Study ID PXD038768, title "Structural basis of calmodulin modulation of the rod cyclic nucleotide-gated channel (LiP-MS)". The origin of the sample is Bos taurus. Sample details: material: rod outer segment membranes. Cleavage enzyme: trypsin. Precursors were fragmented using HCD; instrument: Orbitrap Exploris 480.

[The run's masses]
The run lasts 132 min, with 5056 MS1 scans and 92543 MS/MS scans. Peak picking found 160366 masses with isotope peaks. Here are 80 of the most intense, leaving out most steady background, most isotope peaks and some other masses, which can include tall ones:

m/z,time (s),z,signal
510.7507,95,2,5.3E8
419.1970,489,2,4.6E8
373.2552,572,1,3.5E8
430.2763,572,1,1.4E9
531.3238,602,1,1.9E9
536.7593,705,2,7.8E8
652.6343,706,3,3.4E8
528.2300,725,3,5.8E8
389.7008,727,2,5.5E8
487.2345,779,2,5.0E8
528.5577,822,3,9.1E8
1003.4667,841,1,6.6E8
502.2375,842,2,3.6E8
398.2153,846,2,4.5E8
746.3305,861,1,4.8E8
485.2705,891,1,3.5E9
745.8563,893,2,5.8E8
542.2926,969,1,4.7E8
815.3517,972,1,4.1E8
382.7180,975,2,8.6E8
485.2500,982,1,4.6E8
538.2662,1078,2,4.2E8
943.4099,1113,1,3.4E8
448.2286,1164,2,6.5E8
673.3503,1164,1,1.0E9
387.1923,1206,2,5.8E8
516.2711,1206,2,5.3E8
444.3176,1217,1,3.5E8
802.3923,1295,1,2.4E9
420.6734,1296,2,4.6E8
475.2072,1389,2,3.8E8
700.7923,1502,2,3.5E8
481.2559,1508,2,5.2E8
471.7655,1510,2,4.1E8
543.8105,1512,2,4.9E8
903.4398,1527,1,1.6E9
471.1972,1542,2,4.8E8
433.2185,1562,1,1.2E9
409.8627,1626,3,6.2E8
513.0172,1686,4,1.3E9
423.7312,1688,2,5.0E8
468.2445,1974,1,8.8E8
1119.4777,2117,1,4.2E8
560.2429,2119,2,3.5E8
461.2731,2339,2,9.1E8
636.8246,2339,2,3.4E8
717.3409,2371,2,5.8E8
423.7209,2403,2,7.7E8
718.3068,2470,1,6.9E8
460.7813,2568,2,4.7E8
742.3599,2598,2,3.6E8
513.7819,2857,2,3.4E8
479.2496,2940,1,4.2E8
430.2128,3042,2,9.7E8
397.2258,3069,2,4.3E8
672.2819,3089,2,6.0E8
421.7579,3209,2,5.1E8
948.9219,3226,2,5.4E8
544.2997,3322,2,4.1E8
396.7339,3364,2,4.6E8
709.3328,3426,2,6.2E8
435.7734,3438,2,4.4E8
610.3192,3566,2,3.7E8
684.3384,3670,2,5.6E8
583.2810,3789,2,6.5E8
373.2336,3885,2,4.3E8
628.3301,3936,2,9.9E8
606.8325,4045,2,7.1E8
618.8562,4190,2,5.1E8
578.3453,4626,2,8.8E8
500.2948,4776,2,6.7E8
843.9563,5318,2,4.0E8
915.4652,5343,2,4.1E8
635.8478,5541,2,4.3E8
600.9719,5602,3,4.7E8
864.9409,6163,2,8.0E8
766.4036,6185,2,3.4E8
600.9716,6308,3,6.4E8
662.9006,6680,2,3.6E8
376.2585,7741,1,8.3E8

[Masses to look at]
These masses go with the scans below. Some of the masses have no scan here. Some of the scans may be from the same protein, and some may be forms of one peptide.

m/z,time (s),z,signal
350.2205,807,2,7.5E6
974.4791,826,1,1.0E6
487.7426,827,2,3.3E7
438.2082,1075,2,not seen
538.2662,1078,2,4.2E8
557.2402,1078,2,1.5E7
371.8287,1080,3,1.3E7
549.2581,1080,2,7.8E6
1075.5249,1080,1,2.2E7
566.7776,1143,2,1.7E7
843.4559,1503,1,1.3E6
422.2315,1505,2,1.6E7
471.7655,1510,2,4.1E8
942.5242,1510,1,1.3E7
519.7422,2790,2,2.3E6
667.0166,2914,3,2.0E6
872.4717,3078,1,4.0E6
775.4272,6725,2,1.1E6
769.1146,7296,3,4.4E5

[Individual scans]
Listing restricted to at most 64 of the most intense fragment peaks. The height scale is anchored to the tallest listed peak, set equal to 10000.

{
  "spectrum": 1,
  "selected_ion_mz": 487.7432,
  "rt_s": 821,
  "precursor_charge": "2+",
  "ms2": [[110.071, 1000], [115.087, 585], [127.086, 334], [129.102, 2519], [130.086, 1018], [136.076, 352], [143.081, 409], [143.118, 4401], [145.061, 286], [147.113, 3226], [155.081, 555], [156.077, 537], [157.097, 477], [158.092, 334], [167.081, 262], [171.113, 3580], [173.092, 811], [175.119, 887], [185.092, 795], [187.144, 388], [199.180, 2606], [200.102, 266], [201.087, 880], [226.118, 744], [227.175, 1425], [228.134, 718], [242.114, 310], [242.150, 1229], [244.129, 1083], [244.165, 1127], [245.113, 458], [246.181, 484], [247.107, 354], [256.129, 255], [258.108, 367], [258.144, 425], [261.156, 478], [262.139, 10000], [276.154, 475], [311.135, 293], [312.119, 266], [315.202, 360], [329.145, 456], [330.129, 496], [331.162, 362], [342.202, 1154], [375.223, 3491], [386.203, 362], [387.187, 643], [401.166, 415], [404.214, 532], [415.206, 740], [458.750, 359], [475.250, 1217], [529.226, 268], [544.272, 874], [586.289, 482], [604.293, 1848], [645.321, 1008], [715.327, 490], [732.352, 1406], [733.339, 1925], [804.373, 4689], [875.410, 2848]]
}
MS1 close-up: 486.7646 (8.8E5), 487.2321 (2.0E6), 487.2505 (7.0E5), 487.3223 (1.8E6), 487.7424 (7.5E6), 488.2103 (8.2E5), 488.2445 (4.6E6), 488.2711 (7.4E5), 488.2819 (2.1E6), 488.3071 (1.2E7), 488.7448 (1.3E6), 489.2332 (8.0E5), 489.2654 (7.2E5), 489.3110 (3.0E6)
Ions assigned: y1 at 147.113, y2 at 276.154, y3 at 404.214, y4 at 475.250, y5 at 604.293, y6 at 733.339, y7 at 804.373, y8 at 875.410, b2 at 171.113, b3 at 242.150, y1-H2O at 129.102, y1-NH3 at 130.086, y2-H2O at 258.144, y3-H2O at 386.203, y3-NH3 at 387.187, y6-H2O at 715.327, a2 at 143.118, AA-CO internal at 115.087, AA internal at 143.081, AE-CO internal at 173.092, AQ internal at 200.102, AE internal at 201.087, QE internal at 258.108, EAQ-H2O internal at 311.135, AEE-H2O internal at 312.119, EAQ internal at 329.145, AEE internal at 330.129, AAEE internal at 401.166
Best hit: VAAEEAQEK [99%]

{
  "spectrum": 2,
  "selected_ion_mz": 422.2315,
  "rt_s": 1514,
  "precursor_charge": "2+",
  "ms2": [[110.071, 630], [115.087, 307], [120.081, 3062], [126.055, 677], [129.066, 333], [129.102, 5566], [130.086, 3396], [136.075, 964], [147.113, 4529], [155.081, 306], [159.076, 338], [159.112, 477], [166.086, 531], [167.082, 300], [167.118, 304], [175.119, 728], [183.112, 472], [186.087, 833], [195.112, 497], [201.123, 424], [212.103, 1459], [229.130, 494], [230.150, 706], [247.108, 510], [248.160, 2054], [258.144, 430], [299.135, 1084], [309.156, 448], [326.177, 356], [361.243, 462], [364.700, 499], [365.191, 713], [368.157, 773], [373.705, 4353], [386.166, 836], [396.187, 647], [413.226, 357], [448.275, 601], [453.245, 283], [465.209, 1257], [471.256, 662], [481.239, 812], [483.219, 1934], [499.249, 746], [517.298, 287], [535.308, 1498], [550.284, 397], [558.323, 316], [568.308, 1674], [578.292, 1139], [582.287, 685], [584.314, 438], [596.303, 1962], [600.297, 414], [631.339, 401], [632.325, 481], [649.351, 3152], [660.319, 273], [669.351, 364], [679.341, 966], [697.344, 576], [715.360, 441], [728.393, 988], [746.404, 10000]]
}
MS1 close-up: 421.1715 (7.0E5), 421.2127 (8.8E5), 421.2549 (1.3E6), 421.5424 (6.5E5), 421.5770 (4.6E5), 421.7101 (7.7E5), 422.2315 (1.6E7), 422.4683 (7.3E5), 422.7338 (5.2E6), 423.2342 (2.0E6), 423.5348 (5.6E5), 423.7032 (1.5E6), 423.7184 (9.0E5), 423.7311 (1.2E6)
Ions assigned: y1 at 147.113, y2 at 248.160, y3 at 361.243, y4 at 448.275, y5 at 535.308, y6 at 649.351, y7 at 746.404, y7 2+ at 373.705, b2 at 195.112, b3 at 309.156, b4 at 396.187, b5 at 483.219, b6 at 596.303, b7 at 697.344, y1-H2O at 129.102, y1-NH3 at 130.086, y2-H2O at 230.150, y5-H2O at 517.298, y6-H2O at 631.339, y6-NH3 at 632.325, y7-H2O at 728.393, y7-H2O 2+ at 364.700, y7-NH3 2+ at 365.191, b5-H2O at 465.209, b6-H2O at 578.292, b7-H2O at 679.341, a2 at 167.118, a6 at 568.308, a7 at 669.351, precursor-H2O 2+ at 413.226, SL-H2O internal at 183.112, SL internal at 201.123, PN internal at 212.103, PNS internal at 299.135, PNSS internal at 386.166, PNSSL internal at 499.249, PNSSLT internal at 600.297
Best hit: PPNSSLTK [99%]

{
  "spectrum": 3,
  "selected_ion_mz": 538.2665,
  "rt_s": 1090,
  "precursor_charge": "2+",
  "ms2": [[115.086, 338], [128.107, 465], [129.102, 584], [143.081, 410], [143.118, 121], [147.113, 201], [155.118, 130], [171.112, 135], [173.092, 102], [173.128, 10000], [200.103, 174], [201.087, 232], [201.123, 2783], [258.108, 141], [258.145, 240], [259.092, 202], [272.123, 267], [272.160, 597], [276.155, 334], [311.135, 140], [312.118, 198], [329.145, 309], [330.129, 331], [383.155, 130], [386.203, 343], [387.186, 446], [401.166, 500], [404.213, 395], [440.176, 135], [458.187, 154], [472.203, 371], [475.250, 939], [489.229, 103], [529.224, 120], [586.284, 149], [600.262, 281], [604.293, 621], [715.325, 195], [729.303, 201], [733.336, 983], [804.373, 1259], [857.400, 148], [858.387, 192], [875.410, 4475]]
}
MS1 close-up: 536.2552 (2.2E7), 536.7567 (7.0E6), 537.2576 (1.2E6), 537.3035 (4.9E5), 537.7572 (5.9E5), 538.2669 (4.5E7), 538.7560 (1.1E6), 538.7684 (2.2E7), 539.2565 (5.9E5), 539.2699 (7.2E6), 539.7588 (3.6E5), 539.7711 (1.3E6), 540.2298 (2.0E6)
Against scan 1, this peptide measures about 101.05 Da heavier. Shared peaks include scan 1's y1, y2, y3, y4, y5, y6, y7 and y8. Shifted by that mass: that scan's b2 to 272.160 (b3 here).
Ions assigned: y1 at 147.113, y2 at 276.155, y3 at 404.213, y4 at 475.250, y5 at 604.293, y6 at 733.336, y7 at 804.373, y8 at 875.410, b2 at 201.123, b3 at 272.160, y1-H2O at 129.102, y2-H2O at 258.145, y3-H2O at 386.203, y3-NH3 at 387.186, y5-H2O at 586.284, y6-H2O at 715.325, y8-H2O at 857.400, y8-NH3 at 858.387, a2 at 173.128, AA-CO internal at 115.086, AA internal at 143.081, VA-CO internal at 143.118, VA internal at 171.112, AE-CO internal at 173.092, AQ internal at 200.103, AE internal at 201.087, QE internal at 258.108, EE internal at 259.092, AAE internal at 272.123, EAQ-H2O internal at 311.135, AEE-H2O internal at 312.118, EAQ internal at 329.145, AEE internal at 330.129, AAEE internal at 401.166, EEAQ internal at 458.187
Best hit: TVAAEEAQEK [99%]

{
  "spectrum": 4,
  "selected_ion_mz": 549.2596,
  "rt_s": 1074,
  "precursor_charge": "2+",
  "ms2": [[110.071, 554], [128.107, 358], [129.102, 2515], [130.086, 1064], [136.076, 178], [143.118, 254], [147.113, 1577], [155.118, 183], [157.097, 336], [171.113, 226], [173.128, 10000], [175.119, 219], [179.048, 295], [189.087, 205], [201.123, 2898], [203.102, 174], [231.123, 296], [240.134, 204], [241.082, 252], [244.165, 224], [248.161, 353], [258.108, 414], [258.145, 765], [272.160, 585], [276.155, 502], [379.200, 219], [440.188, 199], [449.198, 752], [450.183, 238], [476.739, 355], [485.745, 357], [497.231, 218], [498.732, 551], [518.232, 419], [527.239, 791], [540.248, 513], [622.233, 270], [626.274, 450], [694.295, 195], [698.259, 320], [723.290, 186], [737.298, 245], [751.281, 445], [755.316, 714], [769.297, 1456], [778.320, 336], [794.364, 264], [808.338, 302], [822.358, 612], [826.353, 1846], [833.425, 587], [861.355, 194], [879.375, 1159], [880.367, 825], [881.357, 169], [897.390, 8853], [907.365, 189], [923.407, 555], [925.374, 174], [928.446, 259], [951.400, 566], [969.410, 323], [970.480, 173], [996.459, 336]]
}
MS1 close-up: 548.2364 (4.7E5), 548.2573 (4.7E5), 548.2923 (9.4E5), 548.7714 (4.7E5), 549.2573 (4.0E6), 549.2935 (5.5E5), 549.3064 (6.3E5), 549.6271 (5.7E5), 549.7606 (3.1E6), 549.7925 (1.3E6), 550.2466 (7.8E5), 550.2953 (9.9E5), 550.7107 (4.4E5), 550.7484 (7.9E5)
Against scan 3, the neutral mass is about 21.99 Da heavier. Shared peaks include scan 3's b2, b3, y1 and y2. Shifted by that mass: that scan's y5 to 626.274, y6 to 755.316, y7 to 826.353, y8 to 897.390.
Ions assigned: y1 at 147.113, y2 at 276.155, y5 at 626.274, y6 at 755.316, y7 at 826.353, y8 at 897.390, y8 2+ at 449.198, y9 at 996.459, y9 2+ at 498.732, b2 at 201.123, b3 at 272.160, b7 at 694.295, b8 at 822.358, b9 at 951.400, y1-H2O at 129.102, y1-NH3 at 130.086, y2-H2O at 258.145, y6-H2O at 737.298, y7-H2O at 808.338, y8-H2O at 879.375, y8-NH3 at 880.367, a2 at 173.128, a3 at 244.165, a8 at 794.364, a9 at 923.407, precursor-H2O 2+ at 540.248, VA-CO internal at 143.118, VA internal at 171.113, QE internal at 258.108
Best hit: TVAAEEAQEK with a sodium ion in place of a proton (+21.982 Da) (unlocalised) [90%]

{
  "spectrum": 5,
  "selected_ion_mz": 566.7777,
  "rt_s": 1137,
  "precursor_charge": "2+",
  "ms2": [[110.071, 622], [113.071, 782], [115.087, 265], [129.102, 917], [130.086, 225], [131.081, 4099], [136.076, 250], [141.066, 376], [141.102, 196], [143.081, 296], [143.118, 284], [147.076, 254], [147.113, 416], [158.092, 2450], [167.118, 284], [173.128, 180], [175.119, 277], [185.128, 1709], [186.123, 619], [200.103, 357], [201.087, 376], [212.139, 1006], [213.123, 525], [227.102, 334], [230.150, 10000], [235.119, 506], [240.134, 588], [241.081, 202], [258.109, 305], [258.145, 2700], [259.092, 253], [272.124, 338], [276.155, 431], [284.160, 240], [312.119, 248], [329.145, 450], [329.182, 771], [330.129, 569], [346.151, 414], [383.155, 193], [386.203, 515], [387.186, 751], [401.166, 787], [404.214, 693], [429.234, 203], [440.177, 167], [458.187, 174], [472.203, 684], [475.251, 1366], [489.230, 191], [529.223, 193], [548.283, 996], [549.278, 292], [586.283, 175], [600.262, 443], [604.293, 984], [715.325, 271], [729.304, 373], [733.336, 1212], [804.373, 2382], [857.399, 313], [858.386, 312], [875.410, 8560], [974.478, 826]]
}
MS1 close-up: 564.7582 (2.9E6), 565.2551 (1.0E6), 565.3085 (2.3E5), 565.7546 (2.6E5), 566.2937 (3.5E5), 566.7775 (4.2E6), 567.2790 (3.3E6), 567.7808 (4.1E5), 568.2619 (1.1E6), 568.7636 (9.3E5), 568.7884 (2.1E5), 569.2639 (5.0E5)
Against scan 3, the neutral mass is about 57.02 Da heavier. Recurring here: that scan's y1, y2, y3, y4, y5, y6, y7 and y8. Shifted by that mass: that scan's b2 to 258.145, b3 to 329.182.
Ions assigned: y1 at 147.113, y2 at 276.155, y3 at 404.214, y4 at 475.251, y5 at 604.293, y6 at 733.336, y7 at 804.373, y8 at 875.410, y9 at 974.478, b2 at 258.145, b3 at 329.182, b8 at 857.399, y1-H2O at 129.102, y1-NH3 at 130.086, y3-H2O at 386.203, y3-NH3 at 387.186, y5-H2O at 586.283, y6-H2O at 715.325, y8-NH3 at 858.386, b2-H2O at 240.134, a1 at 131.081, a2 at 230.150, AA-CO internal at 115.087, AA internal at 143.081, AQ internal at 200.103, AE internal at 201.087, EE-H2O internal at 241.081, QE internal at 258.109, EE internal at 259.092, AAE internal at 272.124, AEE-H2O internal at 312.119, EAQ internal at 329.145, AEE internal at 330.129, AAEE internal at 401.166, EEAQ internal at 458.187
Best hit: (+57.02)-TVAAEEAQEK [80%]; else another sequence or form [20%]

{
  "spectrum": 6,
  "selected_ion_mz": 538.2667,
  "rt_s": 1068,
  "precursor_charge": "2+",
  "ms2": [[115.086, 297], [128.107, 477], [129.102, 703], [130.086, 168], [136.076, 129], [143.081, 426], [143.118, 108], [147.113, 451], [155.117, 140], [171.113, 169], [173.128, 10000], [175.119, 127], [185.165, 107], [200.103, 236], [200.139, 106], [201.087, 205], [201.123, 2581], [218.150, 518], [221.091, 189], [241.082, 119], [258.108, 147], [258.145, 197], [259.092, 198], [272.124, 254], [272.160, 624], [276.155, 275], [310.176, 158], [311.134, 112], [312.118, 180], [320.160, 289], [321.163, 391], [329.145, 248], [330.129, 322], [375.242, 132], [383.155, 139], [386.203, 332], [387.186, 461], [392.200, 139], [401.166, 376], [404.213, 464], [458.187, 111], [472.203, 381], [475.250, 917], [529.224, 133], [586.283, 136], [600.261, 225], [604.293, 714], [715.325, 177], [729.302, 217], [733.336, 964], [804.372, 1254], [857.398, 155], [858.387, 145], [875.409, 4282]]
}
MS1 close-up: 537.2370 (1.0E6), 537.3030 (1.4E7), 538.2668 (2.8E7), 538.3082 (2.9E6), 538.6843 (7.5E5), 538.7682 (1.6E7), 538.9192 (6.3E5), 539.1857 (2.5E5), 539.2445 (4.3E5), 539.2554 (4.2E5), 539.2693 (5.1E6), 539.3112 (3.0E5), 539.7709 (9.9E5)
The same precursor as scan 3 and at about the same time. Recurring here: that scan's y1, y2, y3, y4, y5, y6, y7 and y8.
Ions assigned: y1 at 147.113, y2 at 276.155, y3 at 404.213, y4 at 475.250, y5 at 604.293, y6 at 733.336, y7 at 804.372, y8 at 875.409, b2 at 201.123, b3 at 272.160, y1-H2O at 129.102, y1-NH3 at 130.086, y2-H2O at 258.145, y3-H2O at 386.203, y3-NH3 at 387.186, y5-H2O at 586.283, y6-H2O at 715.325, y8-H2O at 857.398, y8-NH3 at 858.387, a2 at 173.128, AA-CO internal at 115.086, AA internal at 143.081, VA-CO internal at 143.118, VA internal at 171.113, AQ internal at 200.103, AE internal at 201.087, EE-H2O internal at 241.082, QE internal at 258.108, EE internal at 259.092, AAE internal at 272.124, EAQ-H2O internal at 311.134, AEE-H2O internal at 312.118, EAQ internal at 329.145, AEE internal at 330.129, AAEE internal at 401.166, EEAQ internal at 458.187
Best hit: TVAAEEAQEK [99%]

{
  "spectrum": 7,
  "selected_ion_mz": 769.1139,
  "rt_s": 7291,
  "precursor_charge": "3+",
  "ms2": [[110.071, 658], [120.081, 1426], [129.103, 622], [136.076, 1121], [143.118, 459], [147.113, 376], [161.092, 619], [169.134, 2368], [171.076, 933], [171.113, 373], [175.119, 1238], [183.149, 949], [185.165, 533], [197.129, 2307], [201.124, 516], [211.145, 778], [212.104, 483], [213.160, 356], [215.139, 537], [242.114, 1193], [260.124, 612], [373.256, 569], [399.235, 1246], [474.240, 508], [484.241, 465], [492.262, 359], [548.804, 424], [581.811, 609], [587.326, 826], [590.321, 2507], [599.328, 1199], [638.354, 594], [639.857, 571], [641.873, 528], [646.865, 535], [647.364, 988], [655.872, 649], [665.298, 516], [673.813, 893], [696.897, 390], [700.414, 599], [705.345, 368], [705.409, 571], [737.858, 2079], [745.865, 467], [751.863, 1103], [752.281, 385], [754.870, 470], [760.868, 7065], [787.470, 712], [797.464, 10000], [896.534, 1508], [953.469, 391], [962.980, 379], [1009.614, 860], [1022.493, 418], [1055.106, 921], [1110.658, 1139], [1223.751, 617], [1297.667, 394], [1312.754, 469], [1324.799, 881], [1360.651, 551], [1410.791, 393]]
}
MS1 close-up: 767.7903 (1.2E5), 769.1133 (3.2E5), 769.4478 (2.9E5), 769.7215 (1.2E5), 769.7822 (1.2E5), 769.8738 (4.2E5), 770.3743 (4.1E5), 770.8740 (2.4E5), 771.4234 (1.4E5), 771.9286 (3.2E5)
Ions assigned: y1 at 175.119, y4 at 474.240, y5 at 587.326, y6 at 700.414, y7 at 797.464, y7 2+ at 399.235, y8 at 896.534, y9 at 1009.614, y10 at 1110.658, y11 at 1223.751, y12 at 1324.799, y19 2+ at 1055.106, b2 at 197.129, b13 2+ at 705.409, b12-H2O 2+ at 639.857, b13-NH3 2+ at 696.897, a2 at 169.134, PL-CO internal at 183.149, LV-CO internal at 185.165, SL internal at 201.124, PL internal at 211.145, PN internal at 212.104, LV internal at 213.160, LT internal at 215.139
Best hit: VPPNSSLTK(+57.02)TLTLVPLLANNR [60%]; else (+57.02)-VPPNSSLTKTLTLVPLLANNR [5%]; else another sequence or form [35%]

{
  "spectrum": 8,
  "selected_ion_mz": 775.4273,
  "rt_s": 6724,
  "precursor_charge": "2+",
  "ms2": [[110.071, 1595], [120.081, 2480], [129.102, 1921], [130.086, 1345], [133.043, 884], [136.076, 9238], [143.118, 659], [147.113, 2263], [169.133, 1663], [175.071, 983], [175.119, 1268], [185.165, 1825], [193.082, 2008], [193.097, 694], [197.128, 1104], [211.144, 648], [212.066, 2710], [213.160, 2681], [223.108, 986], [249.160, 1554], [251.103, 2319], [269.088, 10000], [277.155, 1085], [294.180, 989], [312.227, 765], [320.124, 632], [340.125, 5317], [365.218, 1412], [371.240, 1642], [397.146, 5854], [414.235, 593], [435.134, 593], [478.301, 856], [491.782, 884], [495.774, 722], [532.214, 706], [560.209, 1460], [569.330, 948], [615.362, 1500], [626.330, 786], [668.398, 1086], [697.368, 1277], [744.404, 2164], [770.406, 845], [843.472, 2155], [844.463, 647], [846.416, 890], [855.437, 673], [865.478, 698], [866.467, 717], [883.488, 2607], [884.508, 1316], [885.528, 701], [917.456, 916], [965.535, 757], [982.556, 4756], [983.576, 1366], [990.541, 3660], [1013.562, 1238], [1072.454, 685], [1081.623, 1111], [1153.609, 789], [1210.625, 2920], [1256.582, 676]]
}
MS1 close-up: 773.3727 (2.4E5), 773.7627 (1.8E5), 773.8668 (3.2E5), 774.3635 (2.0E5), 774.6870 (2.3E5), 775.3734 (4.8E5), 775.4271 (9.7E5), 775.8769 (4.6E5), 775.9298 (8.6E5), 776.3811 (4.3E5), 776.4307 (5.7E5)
Ions assigned: y2 at 193.082, b2 at 213.160, b3 at 312.227, b5 at 569.330, b6 at 668.398, b8 at 883.488, b9 at 982.556, b10 at 1081.623, y2-H2O at 175.071, b8-H2O at 865.478, b8-NH3 at 866.467, b9-NH3 at 965.535, a2 at 185.165, VTNV internal at 414.235, immonium Y at 136.076
Best hit: VLVEQVTNVVLYSS [99%]

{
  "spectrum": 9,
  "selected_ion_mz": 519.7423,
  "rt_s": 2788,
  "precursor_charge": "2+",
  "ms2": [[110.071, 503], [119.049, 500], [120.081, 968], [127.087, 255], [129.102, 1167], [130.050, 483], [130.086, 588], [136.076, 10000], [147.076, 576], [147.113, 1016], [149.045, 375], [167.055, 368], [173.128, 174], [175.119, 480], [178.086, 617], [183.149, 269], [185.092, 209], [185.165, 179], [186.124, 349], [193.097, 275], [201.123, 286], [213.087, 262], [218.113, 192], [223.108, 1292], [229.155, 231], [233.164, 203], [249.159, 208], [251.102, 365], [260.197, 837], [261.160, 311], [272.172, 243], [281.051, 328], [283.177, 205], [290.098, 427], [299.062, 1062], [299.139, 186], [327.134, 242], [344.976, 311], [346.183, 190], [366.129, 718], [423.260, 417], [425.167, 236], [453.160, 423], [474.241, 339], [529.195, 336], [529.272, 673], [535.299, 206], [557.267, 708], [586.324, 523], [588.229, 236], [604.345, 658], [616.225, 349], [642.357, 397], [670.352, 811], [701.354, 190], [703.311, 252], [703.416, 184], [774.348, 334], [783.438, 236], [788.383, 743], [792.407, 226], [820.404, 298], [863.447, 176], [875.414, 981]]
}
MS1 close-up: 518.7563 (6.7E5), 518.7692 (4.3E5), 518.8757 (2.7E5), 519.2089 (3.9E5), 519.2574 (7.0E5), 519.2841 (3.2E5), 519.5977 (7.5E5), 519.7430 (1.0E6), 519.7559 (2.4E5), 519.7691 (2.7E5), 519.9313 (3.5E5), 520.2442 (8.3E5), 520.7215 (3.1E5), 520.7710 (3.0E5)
Ions assigned: y1 at 147.113, y2 at 260.197, y3 at 423.260, y4 at 586.324, y5 at 701.354, y6 at 788.383, y7 at 875.414, b2 at 251.102, b4 at 453.160, b5 at 616.225, y1-H2O at 129.102, y1-NH3 at 130.086, a2 at 223.108, a4 at 425.167, a5 at 588.229, SSD internal at 290.098, YY-CO internal at 299.139, YY internal at 327.134, SDY internal at 366.129, SDYY internal at 529.195, immonium Y at 136.076
Best hit: YSSDYYIK [99%]

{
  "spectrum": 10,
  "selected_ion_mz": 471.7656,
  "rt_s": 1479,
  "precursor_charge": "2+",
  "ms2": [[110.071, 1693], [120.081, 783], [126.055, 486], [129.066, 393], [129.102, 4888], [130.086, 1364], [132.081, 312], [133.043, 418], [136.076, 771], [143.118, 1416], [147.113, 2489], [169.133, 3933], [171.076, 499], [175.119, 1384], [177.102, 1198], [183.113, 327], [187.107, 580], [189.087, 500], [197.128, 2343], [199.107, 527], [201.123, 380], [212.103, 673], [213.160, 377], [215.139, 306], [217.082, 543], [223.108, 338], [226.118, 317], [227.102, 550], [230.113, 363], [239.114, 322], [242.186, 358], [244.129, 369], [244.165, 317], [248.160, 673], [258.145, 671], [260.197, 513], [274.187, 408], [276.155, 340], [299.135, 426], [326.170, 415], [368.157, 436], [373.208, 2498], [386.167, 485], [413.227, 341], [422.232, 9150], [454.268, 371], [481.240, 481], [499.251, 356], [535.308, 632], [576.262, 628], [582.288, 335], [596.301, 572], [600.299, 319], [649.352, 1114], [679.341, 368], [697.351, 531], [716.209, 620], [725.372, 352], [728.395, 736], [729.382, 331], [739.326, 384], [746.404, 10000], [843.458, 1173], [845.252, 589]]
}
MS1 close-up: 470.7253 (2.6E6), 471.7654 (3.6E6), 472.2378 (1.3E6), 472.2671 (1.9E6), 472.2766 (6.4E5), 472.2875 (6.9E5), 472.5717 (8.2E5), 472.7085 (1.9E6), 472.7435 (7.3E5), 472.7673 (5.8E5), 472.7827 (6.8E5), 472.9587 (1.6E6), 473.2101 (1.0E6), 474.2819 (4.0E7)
Relative to scan 2, this peptide measures about 99.07 Da heavier. Recurring here: scan 2's y1, y2, y5, y6 and y7. Moved by the same mass: that scan's b5 to 582.288 (b6 here).
Ions assigned: y1 at 147.113, y2 at 248.160, y5 at 535.308, y6 at 649.352, y7 at 746.404, y8 at 843.458, y8 2+ at 422.232, b2 at 197.128, b6 at 582.288, y1-H2O at 129.102, y1-NH3 at 130.086, y7-H2O at 728.395, y7-NH3 at 729.382, y8-H2O 2+ at 413.227, a2 at 169.133, SL-H2O internal at 183.113, SL internal at 201.123, PN internal at 212.103, LT internal at 215.139, PNS internal at 299.135, PNSS internal at 386.167, PNSSL internal at 499.251, PPNSSL internal at 596.301, PNSSLT internal at 600.299
Best hit: VPPNSSLTK [99%]

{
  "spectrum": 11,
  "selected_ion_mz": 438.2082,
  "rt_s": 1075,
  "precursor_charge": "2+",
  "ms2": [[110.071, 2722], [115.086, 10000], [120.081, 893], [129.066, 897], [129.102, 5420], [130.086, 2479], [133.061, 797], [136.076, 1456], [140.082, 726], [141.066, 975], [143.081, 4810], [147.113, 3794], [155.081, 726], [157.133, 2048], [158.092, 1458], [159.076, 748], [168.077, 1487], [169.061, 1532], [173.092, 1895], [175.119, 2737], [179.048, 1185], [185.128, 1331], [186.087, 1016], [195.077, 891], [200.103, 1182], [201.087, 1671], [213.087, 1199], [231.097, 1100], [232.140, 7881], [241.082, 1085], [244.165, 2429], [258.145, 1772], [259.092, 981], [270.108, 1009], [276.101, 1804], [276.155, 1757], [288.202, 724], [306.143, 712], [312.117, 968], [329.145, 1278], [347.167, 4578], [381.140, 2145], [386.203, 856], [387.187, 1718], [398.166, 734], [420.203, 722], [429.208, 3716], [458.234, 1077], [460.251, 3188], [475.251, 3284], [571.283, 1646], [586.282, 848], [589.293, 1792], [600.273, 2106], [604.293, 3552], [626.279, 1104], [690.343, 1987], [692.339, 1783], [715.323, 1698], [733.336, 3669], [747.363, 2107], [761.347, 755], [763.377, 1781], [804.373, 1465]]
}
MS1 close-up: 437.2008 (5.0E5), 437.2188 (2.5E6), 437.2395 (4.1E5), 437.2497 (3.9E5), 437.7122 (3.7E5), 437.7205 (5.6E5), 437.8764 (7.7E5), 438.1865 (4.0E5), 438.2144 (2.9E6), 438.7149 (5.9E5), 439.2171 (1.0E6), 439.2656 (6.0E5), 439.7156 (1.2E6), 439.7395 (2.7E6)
Relative to scan 1, this peptide measures about 99.07 Da lighter. Shared peaks include that scan's y1, y2, y4, y5, y6 and y7. Moved by the same mass: that scan's b3 to 143.081 (b2 here).
Ions assigned: y1 at 147.113, y2 at 276.155, y4 at 475.251, y5 at 604.293, y6 at 733.336, y7 at 804.373, b2 at 143.081, y1-H2O at 129.102, y1-NH3 at 130.086, y2-H2O at 258.145, y3-H2O at 386.203, y3-NH3 at 387.187, y5-H2O at 586.282, y6-H2O at 715.323, a2 at 115.086, EAQ internal at 329.145
Best hit: AAEEAQEK [99%]

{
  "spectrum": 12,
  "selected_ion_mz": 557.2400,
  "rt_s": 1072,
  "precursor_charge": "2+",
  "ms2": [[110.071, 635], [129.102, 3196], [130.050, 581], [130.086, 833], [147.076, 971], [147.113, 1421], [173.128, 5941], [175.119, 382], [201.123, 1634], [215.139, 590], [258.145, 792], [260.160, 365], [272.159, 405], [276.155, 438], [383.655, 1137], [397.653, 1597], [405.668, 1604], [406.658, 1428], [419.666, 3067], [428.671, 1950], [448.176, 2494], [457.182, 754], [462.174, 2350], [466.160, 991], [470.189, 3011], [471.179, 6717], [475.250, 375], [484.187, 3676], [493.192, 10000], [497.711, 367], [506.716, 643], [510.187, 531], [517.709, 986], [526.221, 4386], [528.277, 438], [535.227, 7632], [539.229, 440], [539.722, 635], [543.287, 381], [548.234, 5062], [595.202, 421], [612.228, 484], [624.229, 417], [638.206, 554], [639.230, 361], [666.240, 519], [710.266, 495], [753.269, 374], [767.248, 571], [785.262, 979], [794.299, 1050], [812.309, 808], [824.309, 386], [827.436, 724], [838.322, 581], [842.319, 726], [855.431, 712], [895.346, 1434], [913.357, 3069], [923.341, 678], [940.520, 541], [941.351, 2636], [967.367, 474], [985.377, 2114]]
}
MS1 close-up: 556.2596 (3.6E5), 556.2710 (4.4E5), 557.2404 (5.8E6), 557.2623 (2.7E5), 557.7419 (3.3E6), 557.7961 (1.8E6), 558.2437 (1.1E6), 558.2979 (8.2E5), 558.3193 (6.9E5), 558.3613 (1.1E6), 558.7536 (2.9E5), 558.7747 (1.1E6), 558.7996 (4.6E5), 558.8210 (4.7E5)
Relative to scan 6, this peptide measures about 37.95 Da heavier. The peaks in common include scan 6's b2, b3, y1, y2 and y4. Moved by the same mass: scan 6's y7 to 842.319, y8 to 913.357.
Ions assigned: y1 at 147.113, y2 at 276.155, y4 at 475.250, y7 at 842.319, y8 at 913.357, y8 2+ at 457.182, y9 2+ at 506.716, b2 at 201.123, b3 at 272.159, b5 at 510.187, b6 at 639.230, b7 at 710.266, b8 at 838.322, b9 at 967.367, y1-H2O at 129.102, y1-NH3 at 130.086, y2-H2O at 258.145, y6-H2O at 753.269, y7-H2O at 824.309, y8-H2O at 895.346, y8-H2O 2+ at 448.176, y9-H2O 2+ at 497.711, a2 at 173.128, precursor-H2O 2+ at 548.234
Best hit: TVAAEEAQEK plus a calcium ion in place of two protons (+37.947 Da), site not determined [90%]

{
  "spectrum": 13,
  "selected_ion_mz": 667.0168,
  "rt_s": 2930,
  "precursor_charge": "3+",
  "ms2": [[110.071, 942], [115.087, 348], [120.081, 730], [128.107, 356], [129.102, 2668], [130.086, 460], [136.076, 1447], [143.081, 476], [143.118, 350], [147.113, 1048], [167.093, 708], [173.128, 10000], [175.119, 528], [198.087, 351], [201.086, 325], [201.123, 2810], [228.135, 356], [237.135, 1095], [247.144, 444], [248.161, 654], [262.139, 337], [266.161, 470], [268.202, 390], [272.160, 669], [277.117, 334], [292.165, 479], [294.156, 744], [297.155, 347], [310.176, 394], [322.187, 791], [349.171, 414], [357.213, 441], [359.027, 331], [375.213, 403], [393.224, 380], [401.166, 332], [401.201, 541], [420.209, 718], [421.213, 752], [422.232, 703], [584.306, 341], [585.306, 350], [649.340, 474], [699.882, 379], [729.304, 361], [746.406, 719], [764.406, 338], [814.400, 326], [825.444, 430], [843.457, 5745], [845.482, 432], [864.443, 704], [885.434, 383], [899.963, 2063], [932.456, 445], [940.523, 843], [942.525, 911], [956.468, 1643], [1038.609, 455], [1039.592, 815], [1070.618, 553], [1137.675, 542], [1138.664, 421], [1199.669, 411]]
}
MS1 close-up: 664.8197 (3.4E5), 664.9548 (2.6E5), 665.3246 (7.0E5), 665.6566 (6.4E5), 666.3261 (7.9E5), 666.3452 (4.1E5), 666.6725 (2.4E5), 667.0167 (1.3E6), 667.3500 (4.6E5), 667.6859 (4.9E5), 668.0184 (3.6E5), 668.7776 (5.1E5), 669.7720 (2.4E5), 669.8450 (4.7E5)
Relative to scan 6, this peptide measures about 923.51 Da heavier. Shared peaks include scan 6's b2, b3 and y1. Shifted by that mass: that scan's y2 to 1199.669 (y11 here).
Ions assigned: y1 at 147.113, y2 at 248.161, y7 at 746.406, y8 at 843.457, y8 2+ at 422.232, y9 at 942.525, y10 at 1070.618, y11 at 1199.669, y13 2+ at 699.882, y14 2+ at 764.406, y16 2+ at 864.443, y17 2+ at 899.963, b2 at 201.123, b3 at 272.160, y1-H2O at 129.102, y1-NH3 at 130.086, y8-H2O at 825.444, a2 at 173.128, AA-CO internal at 115.087, AA internal at 143.081, AE internal at 201.086, EKV internal at 357.213, AAEE internal at 401.166
Best hit: TVAAEEAQEKVPPNSSLTK [99%]

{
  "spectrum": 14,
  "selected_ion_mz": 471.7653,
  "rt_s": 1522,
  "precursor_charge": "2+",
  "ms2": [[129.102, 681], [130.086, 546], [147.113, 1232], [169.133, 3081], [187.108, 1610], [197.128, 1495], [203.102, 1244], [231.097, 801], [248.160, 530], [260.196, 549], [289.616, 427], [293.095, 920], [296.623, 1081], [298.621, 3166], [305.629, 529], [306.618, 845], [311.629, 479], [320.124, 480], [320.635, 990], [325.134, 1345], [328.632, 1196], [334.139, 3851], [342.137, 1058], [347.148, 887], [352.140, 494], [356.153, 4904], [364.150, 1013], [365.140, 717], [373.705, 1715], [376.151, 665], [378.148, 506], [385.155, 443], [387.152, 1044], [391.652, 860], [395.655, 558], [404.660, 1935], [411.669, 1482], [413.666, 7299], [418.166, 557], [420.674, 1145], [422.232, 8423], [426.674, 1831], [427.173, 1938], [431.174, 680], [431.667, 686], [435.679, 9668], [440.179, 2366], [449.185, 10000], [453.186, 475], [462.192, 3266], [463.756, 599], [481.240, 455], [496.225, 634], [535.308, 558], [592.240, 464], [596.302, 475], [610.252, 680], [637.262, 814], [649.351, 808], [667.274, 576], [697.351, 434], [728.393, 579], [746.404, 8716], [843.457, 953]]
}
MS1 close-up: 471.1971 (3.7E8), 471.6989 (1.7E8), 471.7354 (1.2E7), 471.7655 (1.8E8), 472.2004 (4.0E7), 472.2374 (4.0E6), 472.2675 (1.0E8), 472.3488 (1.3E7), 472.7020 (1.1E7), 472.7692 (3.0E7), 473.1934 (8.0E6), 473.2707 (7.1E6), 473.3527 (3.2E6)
The same precursor as scan 10. Recurring here: scan 10's b2, y1, y2, y5, y6, y7, y8 and y8 2+.
Ions assigned: y1 at 147.113, y2 at 248.160, y5 at 535.308, y6 at 649.351, y7 at 746.404, y7 2+ at 373.705, y8 at 843.457, y8 2+ at 422.232, b2 at 197.128, y1-H2O at 129.102, y1-NH3 at 130.086, y7-H2O at 728.393, a2 at 169.133, PPNSSL internal at 596.302
Best hit: VPPNSSLTK [99%]

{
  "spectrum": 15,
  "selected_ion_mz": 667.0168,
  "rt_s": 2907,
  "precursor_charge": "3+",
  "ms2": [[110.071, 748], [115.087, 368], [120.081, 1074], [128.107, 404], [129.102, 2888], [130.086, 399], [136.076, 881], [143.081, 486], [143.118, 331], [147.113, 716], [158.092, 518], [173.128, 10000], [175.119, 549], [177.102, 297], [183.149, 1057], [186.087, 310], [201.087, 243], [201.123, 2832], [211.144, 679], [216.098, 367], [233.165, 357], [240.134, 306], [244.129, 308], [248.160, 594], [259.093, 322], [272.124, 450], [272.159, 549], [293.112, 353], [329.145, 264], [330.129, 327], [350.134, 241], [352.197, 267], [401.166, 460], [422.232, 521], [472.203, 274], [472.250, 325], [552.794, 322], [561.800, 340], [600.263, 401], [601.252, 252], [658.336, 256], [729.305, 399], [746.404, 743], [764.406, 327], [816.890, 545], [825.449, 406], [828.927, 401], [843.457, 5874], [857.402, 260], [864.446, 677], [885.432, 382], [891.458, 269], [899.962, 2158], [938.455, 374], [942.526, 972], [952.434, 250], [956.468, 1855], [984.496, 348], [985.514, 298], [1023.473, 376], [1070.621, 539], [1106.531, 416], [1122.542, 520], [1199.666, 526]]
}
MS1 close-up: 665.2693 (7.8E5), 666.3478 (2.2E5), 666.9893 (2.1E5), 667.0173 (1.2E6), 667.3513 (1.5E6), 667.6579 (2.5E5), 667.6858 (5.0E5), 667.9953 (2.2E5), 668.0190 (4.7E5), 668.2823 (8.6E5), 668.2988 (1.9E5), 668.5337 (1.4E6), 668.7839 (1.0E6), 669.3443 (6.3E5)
The same precursor as scan 13 and at about the same time. Recurring here: scan 13's y8, y8 2+, y9, y10, y11, y14 2+, y16 2+ and y17 2+.
Ions assigned: y1 at 147.113, y2 at 248.160, y7 at 746.404, y8 at 843.457, y8 2+ at 422.232, y9 at 942.526, y10 at 1070.621, y11 at 1199.666, y14 2+ at 764.406, y15 2+ at 828.927, y16 2+ at 864.446, y17 2+ at 899.962, b2 at 201.123, b3 at 272.159, y1-H2O at 129.102, y1-NH3 at 130.086, y8-H2O at 825.449, a2 at 173.128, AA-CO internal at 115.087, AA internal at 143.081, AE internal at 201.087, EE internal at 259.093, AAE internal at 272.124, EAQ internal at 329.145, AEE internal at 330.129, AAEE internal at 401.166
Best hit: TVAAEEAQEKVPPNSSLTK [99%]

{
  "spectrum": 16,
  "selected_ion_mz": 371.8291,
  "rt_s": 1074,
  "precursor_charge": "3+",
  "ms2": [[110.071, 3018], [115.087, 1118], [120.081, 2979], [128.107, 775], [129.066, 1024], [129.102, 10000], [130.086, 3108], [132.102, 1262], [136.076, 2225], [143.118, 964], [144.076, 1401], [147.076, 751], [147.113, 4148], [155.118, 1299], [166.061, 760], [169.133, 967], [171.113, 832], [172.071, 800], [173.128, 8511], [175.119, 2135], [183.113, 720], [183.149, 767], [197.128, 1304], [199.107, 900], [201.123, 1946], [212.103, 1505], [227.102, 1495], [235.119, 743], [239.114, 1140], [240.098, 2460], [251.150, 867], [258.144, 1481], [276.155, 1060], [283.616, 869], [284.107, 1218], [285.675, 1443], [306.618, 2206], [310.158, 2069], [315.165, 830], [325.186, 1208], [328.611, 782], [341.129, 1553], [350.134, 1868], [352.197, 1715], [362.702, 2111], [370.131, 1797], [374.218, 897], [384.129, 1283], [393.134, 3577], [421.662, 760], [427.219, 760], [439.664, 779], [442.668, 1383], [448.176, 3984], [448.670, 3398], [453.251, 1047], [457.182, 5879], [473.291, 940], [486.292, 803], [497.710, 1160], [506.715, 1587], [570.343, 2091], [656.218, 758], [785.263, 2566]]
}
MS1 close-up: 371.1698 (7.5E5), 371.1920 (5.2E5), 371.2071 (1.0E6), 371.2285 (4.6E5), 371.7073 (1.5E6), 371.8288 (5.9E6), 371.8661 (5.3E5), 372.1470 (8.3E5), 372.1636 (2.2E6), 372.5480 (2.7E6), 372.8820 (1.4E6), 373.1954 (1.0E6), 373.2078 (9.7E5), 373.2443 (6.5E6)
Same neutral mass as scan 12, at another charge and at about the same time. A modification may sit on another residue here, which would move the fragments between the two sites. Recurring here: that scan's b2, y1, y2, y8 2+ and y9 2+.
Ions assigned: y1 at 147.113, y2 at 276.155, y7 2+ at 421.662, y8 2+ at 457.182, y9 2+ at 506.715, b2 at 201.123, y1-H2O at 129.102, y1-NH3 at 130.086, y2-H2O at 258.144, y8-H2O 2+ at 448.176, y8-NH3 2+ at 448.670, y9-H2O 2+ at 497.710, b2-H2O at 183.113, b4-H2O at 325.186, a2 at 173.128
Best hit: TVAAEEAQEK with a calcium ion in place of two protons (+37.947 Da); the site is not settled [90%]

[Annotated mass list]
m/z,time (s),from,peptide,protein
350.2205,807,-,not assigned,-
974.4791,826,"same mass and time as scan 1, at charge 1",VAAEEAQEK,SAG
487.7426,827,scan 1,VAAEEAQEK,SAG
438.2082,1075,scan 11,AAEEAQEK,SAG
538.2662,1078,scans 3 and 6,TVAAEEAQEK,SAG
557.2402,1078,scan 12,"TVAAEEAQEK, carrying a calcium ion in place of two protons (+37.947 Da) at an undetermined site",SAG
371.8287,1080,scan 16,"TVAAEEAQEK, carrying a calcium ion in place of two protons (+37.947 Da) at an undetermined site",SAG
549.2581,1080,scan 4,TVAAEEAQEK with a sodium ion in place of a proton (+21.982 Da) (unlocalised),SAG
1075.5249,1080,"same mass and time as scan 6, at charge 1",TVAAEEAQEK,SAG
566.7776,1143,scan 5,(+57.02)-TVAAEEAQEK (uncertain),"SAG, if the peptide is right"
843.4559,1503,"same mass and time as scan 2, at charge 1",PPNSSLTK,SAG
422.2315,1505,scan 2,PPNSSLTK,SAG
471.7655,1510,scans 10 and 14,VPPNSSLTK,SAG
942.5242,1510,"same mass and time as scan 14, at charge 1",VPPNSSLTK,SAG
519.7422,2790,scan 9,YSSDYYIK,SAG
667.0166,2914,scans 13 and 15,TVAAEEAQEKVPPNSSLTK,SAG
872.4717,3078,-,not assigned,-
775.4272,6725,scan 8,VLVEQVTNVVLYSS,SAG
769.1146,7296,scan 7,VPPNSSLTK(+57.02)TLTLVPLLANNR (uncertain),"SAG, if the peptide is right"

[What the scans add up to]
- Scans 1, 2, 3, 4, 6, 8, 9, 10, 11, 12, 13, 14, 15 and 16: 8 peptides of S-arrestin (SAG, P08168). These scans cover residues 239-276 of its 404 residues. Scans 5 and 7 may belong here too.